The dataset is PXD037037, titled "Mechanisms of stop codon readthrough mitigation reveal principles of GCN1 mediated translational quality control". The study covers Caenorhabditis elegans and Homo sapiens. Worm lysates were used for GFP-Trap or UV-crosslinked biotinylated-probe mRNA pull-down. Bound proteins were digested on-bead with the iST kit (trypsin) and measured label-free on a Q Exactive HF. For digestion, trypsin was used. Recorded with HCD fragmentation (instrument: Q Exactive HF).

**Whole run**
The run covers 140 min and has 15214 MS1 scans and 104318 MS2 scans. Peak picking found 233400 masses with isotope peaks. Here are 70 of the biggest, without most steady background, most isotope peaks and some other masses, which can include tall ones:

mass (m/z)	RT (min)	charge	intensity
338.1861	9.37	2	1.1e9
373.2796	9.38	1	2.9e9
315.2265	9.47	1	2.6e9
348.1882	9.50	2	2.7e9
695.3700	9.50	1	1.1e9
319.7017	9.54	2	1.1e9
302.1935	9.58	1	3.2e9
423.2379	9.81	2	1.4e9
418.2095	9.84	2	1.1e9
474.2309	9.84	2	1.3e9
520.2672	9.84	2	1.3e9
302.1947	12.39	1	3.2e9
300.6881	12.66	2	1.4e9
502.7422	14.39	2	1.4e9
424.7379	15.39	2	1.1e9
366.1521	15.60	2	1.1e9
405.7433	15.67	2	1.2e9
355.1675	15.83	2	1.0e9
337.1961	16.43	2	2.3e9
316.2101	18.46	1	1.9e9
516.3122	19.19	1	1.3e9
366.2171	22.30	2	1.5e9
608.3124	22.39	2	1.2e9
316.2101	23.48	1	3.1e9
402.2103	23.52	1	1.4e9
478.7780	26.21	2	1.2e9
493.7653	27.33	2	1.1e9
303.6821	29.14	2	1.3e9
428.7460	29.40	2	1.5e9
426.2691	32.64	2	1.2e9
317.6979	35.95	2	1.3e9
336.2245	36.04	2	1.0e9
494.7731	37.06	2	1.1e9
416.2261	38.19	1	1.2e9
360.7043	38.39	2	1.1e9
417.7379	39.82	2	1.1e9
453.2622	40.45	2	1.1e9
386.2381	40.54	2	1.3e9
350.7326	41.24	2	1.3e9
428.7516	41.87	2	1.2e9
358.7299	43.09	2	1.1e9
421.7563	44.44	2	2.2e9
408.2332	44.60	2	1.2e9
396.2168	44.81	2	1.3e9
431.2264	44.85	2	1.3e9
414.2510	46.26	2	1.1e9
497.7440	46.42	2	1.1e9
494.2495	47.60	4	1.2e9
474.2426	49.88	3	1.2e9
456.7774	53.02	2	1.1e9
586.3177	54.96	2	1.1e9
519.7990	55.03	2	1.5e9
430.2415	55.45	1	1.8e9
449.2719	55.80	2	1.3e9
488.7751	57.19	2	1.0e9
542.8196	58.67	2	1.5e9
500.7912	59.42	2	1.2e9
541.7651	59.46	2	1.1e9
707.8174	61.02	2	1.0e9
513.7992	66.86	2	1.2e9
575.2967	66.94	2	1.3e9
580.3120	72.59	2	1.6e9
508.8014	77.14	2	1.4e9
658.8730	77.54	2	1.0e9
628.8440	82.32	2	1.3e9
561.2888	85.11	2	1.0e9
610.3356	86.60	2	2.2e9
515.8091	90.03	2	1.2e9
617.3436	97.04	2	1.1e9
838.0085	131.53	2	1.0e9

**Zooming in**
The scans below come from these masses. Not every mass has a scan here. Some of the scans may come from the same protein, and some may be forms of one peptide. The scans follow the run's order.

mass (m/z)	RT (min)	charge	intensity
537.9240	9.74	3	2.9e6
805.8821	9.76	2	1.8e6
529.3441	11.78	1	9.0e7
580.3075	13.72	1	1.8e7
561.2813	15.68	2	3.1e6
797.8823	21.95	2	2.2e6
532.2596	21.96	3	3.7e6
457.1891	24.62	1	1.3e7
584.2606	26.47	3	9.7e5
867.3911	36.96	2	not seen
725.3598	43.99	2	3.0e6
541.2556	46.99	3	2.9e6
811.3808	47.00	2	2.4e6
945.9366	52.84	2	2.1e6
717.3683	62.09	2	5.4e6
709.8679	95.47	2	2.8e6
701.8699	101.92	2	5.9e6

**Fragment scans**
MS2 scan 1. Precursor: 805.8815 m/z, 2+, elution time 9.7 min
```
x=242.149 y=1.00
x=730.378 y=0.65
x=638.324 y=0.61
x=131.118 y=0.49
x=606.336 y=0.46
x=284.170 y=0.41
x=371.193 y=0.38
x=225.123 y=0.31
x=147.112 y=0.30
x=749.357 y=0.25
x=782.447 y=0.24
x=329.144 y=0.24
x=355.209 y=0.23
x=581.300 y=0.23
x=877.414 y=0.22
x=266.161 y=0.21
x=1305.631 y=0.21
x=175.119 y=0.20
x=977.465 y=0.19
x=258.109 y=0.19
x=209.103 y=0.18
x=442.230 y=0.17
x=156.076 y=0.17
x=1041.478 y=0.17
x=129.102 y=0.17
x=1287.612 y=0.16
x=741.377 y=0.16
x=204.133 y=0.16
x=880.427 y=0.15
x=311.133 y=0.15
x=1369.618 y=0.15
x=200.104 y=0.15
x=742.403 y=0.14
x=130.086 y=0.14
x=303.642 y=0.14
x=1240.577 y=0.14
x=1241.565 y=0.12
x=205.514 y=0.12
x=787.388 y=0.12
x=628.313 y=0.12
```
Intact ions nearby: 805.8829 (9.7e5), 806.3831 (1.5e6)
Ranked matches:
- LQEAQM[Oxidation]QQGPEAHK (near certain, 99%)
From: mRNA export factor GLE1 (GLE1, Q53GS7, Homo sapiens)
Peaks accounted for: 129.10 is y1-H2O; 130.09 is y1-NH3; 147.11 is y1; 200.10 is internal AQ; 209.10 is internal AH; 225.12 is b2-NH3; 242.15 is b2; 258.11 is internal QE; 266.16 is y2-H2O; 284.17 is y2; 311.13 is internal QEA-H2O; 329.14 is internal QEA; 355.21 is y3; 371.19 is b3; 442.23 is b4; 581.30 is y5; 638.32 is y6; 749.36 is y7-NH3; 877.41 is y8-NH3; 1041.48 is y9; 1240.58 is y11; 1369.62 is y12

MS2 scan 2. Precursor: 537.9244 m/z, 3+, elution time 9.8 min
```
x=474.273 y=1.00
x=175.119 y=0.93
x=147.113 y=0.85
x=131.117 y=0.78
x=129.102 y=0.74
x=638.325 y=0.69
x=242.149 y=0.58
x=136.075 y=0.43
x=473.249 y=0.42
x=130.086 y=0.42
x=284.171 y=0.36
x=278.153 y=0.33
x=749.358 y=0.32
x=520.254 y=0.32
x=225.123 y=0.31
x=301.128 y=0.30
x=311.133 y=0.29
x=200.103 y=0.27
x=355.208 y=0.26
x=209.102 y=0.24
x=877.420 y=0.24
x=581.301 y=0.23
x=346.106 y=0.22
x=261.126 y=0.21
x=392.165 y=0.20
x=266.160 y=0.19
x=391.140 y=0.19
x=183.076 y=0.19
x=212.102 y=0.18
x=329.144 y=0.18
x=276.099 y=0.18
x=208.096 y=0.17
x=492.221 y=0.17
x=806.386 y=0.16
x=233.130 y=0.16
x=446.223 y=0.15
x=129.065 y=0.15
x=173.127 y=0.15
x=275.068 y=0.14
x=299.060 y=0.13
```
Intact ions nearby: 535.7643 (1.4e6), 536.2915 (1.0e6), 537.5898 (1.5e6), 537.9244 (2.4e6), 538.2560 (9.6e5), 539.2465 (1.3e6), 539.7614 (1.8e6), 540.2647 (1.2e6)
Ranked matches:
- LQEAQM[Oxidation]QQGPEAHK selected as M+1 (very likely, 90%)
From: mRNA export factor GLE1 (GLE1, Q53GS7, Homo sapiens)
Peaks accounted for: 129.10 is y1-H2O; 130.09 is y1-NH3; 147.11 is y1; 225.12 is b2-NH3; 242.15 is b2; 266.16 is y2-H2O; 284.17 is y2; 311.13 is internal QEA-H2O; 329.14 is internal QEA; 355.21 is y3; 581.30 is y5; 638.33 is y6; 749.36 is y7-NH3; 877.42 is y8-NH3

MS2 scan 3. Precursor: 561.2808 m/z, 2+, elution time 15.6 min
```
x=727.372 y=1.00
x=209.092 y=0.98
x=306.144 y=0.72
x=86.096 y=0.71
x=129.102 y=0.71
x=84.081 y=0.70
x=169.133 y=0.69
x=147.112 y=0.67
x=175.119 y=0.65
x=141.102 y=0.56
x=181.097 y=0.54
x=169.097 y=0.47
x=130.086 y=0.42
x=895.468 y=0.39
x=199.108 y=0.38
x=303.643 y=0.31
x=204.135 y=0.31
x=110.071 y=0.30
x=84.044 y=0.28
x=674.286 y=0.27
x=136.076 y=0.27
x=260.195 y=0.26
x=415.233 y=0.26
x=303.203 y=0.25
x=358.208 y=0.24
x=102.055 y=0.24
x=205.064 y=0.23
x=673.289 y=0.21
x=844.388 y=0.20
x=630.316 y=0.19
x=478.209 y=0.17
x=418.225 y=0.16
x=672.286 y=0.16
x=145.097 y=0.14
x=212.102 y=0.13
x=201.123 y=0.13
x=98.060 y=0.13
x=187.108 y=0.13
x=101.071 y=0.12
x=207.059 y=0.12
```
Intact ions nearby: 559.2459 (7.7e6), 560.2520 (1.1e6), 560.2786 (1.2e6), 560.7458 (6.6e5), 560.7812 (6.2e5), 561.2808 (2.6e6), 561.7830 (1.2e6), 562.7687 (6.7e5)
Ranked matches:
- EPPAPSQGPGGK (near certain, 99%)
From: mRNA export factor GLE1 (GLE1, Q53GS7, Homo sapiens)
Peaks accounted for: 84.04 is imm. E-H2O; 84.08 is imm. K-NH3; 101.07 is imm. Q; 102.06 is a1; 129.10 is y1-H2O; 130.09 is y1-NH3; 141.10 is internal PA-CO; 147.11 is y1; 169.10 is internal PA; 187.11 is y2-NH3; 199.11 is a2; 204.14 is y2; 209.09 is b2-H2O; 212.10 is internal GPG; 306.14 is b3-H2O; 358.21 is y4; 415.23 is y5; 630.32 is y7; 727.37 is y8; 844.39 is b9-NH3; 895.47 is y10

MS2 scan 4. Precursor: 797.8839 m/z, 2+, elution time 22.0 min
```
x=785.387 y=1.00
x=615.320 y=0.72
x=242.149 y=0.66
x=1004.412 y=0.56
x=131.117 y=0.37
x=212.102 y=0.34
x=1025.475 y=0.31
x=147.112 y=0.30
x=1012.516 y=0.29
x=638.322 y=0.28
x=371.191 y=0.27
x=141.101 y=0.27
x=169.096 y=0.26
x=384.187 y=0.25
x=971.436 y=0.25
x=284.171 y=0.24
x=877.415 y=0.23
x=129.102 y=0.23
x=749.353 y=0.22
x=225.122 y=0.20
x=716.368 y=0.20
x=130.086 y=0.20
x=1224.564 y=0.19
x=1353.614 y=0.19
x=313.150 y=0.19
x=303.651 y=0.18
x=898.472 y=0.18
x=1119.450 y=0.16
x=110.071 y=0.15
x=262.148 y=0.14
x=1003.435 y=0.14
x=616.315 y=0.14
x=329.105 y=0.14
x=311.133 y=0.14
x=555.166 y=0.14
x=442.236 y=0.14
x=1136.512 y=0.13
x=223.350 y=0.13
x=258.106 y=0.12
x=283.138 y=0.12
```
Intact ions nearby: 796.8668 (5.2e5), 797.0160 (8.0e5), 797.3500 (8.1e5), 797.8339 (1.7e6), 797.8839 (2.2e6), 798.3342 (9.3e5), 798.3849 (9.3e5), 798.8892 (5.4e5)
Compared with scan 1, the neutral mass is about 16.00 Da lighter. The peaks in common include scan 1's b2, b3, y1, y2 and y6. Moved by the same mass: scan 1's y9 to 1025.48, y11 to 1224.56, y12 to 1353.61.
Ranked matches:
- LQEAQMQQGPEAHK (near certain, 99%)
From: mRNA export factor GLE1 (GLE1, Q53GS7, Homo sapiens)
Peaks accounted for: 110.07 is imm. H; 129.10 is y1-H2O; 130.09 is y1-NH3; 147.11 is y1; 225.12 is b2-NH3; 242.15 is b2; 283.14 is internal QGP; 284.17 is y2; 371.19 is b3; 638.32 is y6; 749.35 is y7-NH3; 877.42 is y8-NH3; 1025.48 is y9; 1136.51 is y10-NH3; 1224.56 is y11; 1353.61 is y12

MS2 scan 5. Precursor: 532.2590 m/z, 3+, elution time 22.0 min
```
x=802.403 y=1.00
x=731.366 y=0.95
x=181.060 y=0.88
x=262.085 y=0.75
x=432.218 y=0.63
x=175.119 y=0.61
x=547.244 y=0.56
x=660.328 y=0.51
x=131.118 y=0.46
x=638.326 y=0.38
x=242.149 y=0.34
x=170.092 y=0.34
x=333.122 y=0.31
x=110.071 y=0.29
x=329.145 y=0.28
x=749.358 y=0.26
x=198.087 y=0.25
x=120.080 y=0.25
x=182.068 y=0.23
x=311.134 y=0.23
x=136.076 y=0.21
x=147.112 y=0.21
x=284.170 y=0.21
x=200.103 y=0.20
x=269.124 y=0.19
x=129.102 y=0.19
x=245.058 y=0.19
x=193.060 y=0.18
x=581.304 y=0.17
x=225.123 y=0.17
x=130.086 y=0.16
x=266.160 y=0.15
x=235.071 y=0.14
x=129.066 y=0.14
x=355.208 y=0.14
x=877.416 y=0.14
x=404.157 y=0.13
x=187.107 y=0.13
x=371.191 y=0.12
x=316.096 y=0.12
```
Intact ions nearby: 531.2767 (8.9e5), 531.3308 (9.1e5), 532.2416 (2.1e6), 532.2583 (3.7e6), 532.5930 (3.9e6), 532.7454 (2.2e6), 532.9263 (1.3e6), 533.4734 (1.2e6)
The same neutral mass as scan 4, in a different charge state and at about the same time. Recurring here: that scan's b2, b3, y1, y2 and y6.
Ranked matches:
- LQEAQMQQGPEAHK (near certain, 99%)
From: mRNA export factor GLE1 (GLE1, Q53GS7, Homo sapiens)
Peaks accounted for: 110.07 is imm. H; 129.10 is y1-H2O; 130.09 is y1-NH3; 147.11 is y1; 225.12 is b2-NH3; 242.15 is b2; 266.16 is y2-H2O; 284.17 is y2; 311.13 is internal QEA-H2O; 329.15 is internal QEA; 355.21 is y3; 371.19 is b3; 581.30 is y5; 638.33 is y6; 749.36 is y7-NH3; 877.42 is y8-NH3
Further peaks fit a co-eluting peptide: NM[Oxidation]AALDAADR (2+), giving 175.12 is y1; 262.09 is b2; 333.12 is b3; 404.16 is b4; 432.22 is y4; 547.24 is y5; 660.33 is y6; 731.37 is y7; 802.40 is y8

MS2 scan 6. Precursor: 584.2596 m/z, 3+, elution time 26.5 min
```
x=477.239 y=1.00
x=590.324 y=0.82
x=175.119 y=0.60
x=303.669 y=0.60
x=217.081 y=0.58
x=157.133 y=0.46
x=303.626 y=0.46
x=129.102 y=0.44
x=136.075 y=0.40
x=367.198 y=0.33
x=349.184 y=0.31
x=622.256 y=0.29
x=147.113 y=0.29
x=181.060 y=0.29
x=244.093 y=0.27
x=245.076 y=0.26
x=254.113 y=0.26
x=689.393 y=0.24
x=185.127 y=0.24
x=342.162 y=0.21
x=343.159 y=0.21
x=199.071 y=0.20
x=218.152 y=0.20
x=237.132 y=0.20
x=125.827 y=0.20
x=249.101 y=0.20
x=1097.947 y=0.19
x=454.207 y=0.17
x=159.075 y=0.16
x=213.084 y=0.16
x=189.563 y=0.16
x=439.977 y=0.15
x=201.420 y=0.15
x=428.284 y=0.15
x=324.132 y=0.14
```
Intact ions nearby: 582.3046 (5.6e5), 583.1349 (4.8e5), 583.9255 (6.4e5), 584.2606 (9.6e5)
Ranked matches:
- DESQHTESM[Oxidation]VLQSSR selected as M+1 (very likely, 90%)
From: mRNA export factor GLE1 (GLE1, Q53GS7, Homo sapiens)
Peaks accounted for: 175.12 is y1; 217.08 is a2; 245.08 is b2; 349.18 is y3; 454.21 is internal SQHT; 477.24 is y4; 590.32 is y5; 689.39 is y6

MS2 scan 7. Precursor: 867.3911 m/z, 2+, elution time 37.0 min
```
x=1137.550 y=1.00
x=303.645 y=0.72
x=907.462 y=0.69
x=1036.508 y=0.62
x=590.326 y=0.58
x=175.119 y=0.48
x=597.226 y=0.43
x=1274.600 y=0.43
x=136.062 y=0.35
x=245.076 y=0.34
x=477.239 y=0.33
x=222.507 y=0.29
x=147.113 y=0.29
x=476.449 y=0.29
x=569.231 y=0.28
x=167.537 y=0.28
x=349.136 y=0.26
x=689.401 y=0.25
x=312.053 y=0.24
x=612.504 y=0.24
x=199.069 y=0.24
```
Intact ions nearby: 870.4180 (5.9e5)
Ranked matches:
- DESQHTESMVLQSSR (near certain, 99%)
From: mRNA export factor GLE1 (GLE1, Q53GS7, Homo sapiens)
Peaks accounted for: 175.12 is y1; 245.08 is b2; 477.24 is y4; 569.23 is a5; 590.33 is y5; 597.23 is b5; 689.40 is y6; 907.46 is y8; 1036.51 is y9; 1137.55 is y10; 1274.60 is y11

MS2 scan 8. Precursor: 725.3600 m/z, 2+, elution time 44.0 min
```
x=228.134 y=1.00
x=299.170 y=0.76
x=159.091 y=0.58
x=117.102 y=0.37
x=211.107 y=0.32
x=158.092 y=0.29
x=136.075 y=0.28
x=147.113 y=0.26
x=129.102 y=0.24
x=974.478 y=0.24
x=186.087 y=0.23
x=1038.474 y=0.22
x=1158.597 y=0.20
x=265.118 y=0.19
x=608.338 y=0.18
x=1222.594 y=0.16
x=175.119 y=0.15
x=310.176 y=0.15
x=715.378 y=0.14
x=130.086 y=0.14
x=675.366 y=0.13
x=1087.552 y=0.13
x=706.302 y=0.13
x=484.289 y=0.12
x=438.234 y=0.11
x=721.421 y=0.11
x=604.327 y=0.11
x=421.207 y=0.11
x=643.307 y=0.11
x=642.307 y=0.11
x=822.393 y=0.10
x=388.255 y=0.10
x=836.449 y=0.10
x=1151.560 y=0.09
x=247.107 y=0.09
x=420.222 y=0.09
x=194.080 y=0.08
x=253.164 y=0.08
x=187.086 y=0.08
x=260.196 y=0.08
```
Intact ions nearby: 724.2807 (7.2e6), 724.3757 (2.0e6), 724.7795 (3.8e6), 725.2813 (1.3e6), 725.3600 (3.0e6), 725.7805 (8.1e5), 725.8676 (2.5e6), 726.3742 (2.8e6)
Ranked matches:
- VQALSEM[Oxidation]ASEQLK (very likely, 90%)
From: mRNA export factor GLE1 (GLE1, Q53GS7, Homo sapiens)
Peaks accounted for: 129.10 is y1-H2O; 130.09 is y1-NH3; 147.11 is y1; 211.11 is b2-NH3; 228.13 is b2; 260.20 is y2; 299.17 is b3; 388.26 is y3; 604.33 is y5; 675.37 is y6; 822.39 is y7; 974.48 is y9-CH4SO; 1038.47 is y9; 1087.55 is y10-CH4SO; 1151.56 is y10; 1158.60 is y11-CH4SO; 1222.59 is y11

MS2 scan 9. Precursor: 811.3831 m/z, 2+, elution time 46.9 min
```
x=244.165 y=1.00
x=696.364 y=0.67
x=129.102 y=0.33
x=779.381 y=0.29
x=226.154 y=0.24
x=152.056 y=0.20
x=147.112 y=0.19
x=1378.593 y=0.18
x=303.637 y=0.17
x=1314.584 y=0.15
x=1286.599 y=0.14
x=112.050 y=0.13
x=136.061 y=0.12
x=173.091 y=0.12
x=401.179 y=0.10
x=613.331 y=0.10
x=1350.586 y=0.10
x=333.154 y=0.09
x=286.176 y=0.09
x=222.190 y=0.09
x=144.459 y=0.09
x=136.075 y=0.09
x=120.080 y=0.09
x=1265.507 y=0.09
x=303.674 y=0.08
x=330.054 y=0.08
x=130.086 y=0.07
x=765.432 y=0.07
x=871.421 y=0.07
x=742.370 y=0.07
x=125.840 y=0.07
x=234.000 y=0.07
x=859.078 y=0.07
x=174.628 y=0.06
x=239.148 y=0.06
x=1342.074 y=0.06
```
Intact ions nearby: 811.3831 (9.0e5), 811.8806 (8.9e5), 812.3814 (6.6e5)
Ranked matches:
- REDVLEEC[Carbamidomethyl]M[Oxidation]SLPK (near certain, 99%)
From: mRNA export factor GLE1 (GLE1, Q53GS7, Homo sapiens)
Peaks accounted for: 129.10 is y1-H2O; 130.09 is y1-NH3; 147.11 is y1; 226.15 is y2-H2O; 244.17 is y2; 401.18 is b3; 613.33 is b5; 742.37 is b6; 779.38 is precursor-CH4SO++; 871.42 is b7; 1265.51 is b10; 1378.59 is b11

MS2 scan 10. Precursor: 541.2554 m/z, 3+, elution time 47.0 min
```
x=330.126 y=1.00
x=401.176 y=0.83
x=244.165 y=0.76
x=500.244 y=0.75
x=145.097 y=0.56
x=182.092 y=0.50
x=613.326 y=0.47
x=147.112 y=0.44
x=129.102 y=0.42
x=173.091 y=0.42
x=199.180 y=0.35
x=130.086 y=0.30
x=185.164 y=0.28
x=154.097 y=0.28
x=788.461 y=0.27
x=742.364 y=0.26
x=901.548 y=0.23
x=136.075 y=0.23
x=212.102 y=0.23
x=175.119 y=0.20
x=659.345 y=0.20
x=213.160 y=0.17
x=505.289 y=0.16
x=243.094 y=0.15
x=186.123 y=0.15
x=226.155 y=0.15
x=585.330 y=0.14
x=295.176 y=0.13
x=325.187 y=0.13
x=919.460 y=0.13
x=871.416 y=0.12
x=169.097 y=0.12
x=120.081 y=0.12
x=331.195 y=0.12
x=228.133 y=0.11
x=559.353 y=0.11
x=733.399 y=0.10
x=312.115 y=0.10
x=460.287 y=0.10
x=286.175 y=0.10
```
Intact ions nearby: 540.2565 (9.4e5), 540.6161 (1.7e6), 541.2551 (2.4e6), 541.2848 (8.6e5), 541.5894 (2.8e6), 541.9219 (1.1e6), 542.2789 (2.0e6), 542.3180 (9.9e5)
The same neutral mass as scan 9, at another charge and at about the same time. Recurring here: scan 9's b3, b5, b6, b7, y1 and y2.
Ranked matches:
- REDVLEEC[Carbamidomethyl]M[Oxidation]SLPK (near certain, 99%)
From: mRNA export factor GLE1 (GLE1, Q53GS7, Homo sapiens)
Peaks accounted for: 129.10 is y1-H2O; 130.09 is y1-NH3; 147.11 is y1; 226.16 is y2-H2O; 244.17 is y2; 401.18 is b3; 500.24 is b4; 585.33 is a5; 613.33 is b5; 742.36 is b6; 871.42 is b7
Further peaks fit a co-eluting peptide: TALINSTGEEVAMRK (3+), giving 173.09 is b2; 286.18 is b3; 505.29 is y4; 733.40 is y6; 919.46 is y8

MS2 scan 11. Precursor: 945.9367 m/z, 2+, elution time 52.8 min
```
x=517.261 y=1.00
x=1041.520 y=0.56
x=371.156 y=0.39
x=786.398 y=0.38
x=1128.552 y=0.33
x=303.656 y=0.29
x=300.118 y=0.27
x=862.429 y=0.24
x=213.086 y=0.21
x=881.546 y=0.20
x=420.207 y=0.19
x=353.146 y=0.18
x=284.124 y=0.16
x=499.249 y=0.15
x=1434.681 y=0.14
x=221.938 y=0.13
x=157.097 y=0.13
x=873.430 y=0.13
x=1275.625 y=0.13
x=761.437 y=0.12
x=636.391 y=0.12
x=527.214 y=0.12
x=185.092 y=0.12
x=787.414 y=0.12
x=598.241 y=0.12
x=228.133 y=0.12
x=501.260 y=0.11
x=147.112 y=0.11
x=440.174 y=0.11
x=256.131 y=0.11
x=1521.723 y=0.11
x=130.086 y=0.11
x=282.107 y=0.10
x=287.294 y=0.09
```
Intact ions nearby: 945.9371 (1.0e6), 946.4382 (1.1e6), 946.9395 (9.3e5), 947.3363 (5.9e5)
Ranked matches:
- SPDASSAFSPASPATPN[Deamidated]GTK (very likely, 90%)
From: mRNA export factor GLE1 (GLE1, Q53GS7, Homo sapiens)
Peaks accounted for: 130.09 is y1-NH3; 147.11 is y1; 157.10 is a2; 185.09 is b2; 213.09 is internal PD; 256.13 is internal SPA; 282.11 is b3-H2O; 284.12 is internal PDA; 300.12 is b3; 353.15 is b4-H2O; 371.16 is b4; 420.21 is y4; 440.17 is b5-H2O; 499.25 is y5-H2O; 517.26 is y5; 527.21 is b6-H2O; 598.24 is b7-H2O; 786.40 is y8; 873.43 is y9; 1041.52 is y11; 1128.55 is y12; 1275.63 is y13

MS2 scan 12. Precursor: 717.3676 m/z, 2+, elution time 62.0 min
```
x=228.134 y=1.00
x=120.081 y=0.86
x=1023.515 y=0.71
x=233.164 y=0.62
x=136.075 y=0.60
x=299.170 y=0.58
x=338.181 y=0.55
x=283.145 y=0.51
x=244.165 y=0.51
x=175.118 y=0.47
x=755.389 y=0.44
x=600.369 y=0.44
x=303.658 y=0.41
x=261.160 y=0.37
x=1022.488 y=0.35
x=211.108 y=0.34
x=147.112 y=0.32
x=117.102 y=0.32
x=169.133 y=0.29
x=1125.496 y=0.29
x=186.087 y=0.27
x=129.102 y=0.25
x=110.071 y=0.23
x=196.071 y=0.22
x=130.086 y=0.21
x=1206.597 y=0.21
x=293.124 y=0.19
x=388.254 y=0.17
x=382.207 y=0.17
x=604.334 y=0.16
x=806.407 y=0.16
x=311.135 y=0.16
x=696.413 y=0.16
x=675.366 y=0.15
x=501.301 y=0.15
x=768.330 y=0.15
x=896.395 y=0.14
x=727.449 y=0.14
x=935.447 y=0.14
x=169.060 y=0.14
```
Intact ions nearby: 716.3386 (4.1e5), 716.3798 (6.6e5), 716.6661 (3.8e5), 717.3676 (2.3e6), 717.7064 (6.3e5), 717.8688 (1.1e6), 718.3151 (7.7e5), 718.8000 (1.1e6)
Relative to scan 8, this peptide measures about 15.98 Da lighter. Recurring here: that scan's b2, b3, y1, y3, y5 and y6. Moved by the same mass: scan 8's y7 to 806.41, y9 to 1022.49, y11 to 1206.60.
Ranked matches:
- VQALSEMASEQLK (near certain, 99%)
From: mRNA export factor GLE1 (GLE1, Q53GS7, Homo sapiens)
Peaks accounted for: 129.10 is y1-H2O; 130.09 is y1-NH3; 147.11 is y1; 211.11 is b2-NH3; 228.13 is b2; 299.17 is b3; 338.18 is y6++; 388.25 is y3; 604.33 is y5; 675.37 is y6; 806.41 is y7; 935.45 is y8; 1022.49 is y9; 1206.60 is y11

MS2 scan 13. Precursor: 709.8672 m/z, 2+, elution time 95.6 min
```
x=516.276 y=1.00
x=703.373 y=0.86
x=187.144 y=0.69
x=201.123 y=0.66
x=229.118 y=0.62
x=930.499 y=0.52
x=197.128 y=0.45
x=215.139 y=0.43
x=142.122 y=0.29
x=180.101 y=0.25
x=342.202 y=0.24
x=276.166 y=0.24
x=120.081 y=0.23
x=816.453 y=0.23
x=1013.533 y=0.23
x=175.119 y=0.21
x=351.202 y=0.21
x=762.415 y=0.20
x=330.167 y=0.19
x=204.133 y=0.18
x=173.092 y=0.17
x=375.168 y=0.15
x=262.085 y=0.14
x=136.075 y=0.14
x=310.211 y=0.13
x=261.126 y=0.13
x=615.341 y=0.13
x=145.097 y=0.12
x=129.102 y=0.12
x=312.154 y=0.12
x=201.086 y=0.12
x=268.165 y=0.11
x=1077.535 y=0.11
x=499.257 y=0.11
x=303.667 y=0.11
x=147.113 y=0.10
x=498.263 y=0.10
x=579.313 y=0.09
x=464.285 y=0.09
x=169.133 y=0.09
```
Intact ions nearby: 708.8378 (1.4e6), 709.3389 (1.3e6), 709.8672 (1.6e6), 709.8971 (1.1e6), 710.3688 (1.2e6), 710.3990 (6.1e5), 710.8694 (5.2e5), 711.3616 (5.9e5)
Ranked matches:
- DLLM[Oxidation]NLGQEITR (near certain, 99%)
From: mRNA export factor GLE1 (GLE1, Q53GS7, Homo sapiens)
Peaks accounted for: 175.12 is y1; 201.12 is a2; 229.12 is b2; 276.17 is y2; 342.20 is b3; 375.17 is internal LM[Oxidation]N; 703.37 is y6; 816.45 is y7; 930.50 is y8; 1013.53 is y9-CH4SO; 1077.54 is y9

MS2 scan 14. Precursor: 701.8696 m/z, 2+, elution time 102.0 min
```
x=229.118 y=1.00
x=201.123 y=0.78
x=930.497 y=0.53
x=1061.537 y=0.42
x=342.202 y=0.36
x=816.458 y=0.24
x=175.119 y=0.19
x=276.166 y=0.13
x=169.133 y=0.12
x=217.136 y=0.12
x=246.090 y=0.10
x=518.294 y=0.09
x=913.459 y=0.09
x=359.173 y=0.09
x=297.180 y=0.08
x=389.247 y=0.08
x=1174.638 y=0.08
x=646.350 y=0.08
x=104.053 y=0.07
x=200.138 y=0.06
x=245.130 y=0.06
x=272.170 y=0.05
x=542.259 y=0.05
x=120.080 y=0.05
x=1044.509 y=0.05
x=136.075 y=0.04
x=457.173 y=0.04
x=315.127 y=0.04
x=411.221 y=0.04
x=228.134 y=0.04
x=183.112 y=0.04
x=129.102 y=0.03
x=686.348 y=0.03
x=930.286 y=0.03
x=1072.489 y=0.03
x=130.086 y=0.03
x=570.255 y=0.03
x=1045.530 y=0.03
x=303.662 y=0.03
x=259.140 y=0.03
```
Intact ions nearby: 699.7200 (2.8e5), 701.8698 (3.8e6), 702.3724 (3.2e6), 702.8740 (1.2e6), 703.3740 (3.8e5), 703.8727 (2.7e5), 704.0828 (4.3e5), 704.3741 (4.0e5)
Relative to scan 13, this peptide measures about 16.00 Da lighter. The peaks in common include that scan's b2, b3, y1, y2, y7 and y8. Shifted by that mass: scan 13's y9 to 1061.54.
Ranked matches:
- DLLMNLGQEITR (near certain, 99%)
From: mRNA export factor GLE1 (GLE1, Q53GS7, Homo sapiens)
Peaks accounted for: 104.05 is imm. M; 175.12 is y1; 200.14 is internal NL-CO; 201.12 is a2; 217.14 is internal LM-CO; 228.13 is internal NL; 229.12 is b2; 245.13 is internal LM; 246.09 is internal MN; 259.14 is y2-NH3; 276.17 is y2; 315.13 is internal GQE; 342.20 is b3; 359.17 is internal LMN; 389.25 is y3; 518.29 is y4; 570.26 is b5-NH3; 646.35 is y5; 686.35 is y6-NH3; 816.46 is y7; 930.50 is y8; 1044.51 is y9-NH3; 1061.54 is y9

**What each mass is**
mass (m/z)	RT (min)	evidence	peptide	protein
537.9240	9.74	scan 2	LQEAQM[Oxidation]QQGPEAHK selected as M+1	GLE1
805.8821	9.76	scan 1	LQEAQM[Oxidation]QQGPEAHK	GLE1
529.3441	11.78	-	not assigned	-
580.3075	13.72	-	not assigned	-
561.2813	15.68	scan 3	EPPAPSQGPGGK	GLE1
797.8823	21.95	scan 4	LQEAQMQQGPEAHK	GLE1
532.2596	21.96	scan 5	LQEAQMQQGPEAHK	GLE1
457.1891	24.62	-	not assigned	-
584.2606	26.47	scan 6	DESQHTESM[Oxidation]VLQSSR selected as M+1	GLE1
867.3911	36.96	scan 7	DESQHTESMVLQSSR	GLE1
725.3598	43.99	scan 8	VQALSEM[Oxidation]ASEQLK	GLE1
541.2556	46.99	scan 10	REDVLEEC[Carbamidomethyl]M[Oxidation]SLPK	GLE1
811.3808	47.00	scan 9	REDVLEEC[Carbamidomethyl]M[Oxidation]SLPK	GLE1
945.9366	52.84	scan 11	SPDASSAFSPASPATPN[Deamidated]GTK	GLE1
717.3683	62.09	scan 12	VQALSEMASEQLK	GLE1
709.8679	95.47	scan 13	DLLM[Oxidation]NLGQEITR	GLE1
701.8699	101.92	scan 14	DLLMNLGQEITR	GLE1

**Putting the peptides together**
- Scans 1, 2, 3, 4, 5, 6, 7, 8, 9, 10, 11, 12, 13 and 14: 7 peptides of mRNA export factor GLE1 (GLE1, Q53GS7, Homo sapiens). These scans cover residues 32-44, 88-107, 110-124, 158-170, 320-331 and 348-373 of its 698 residues.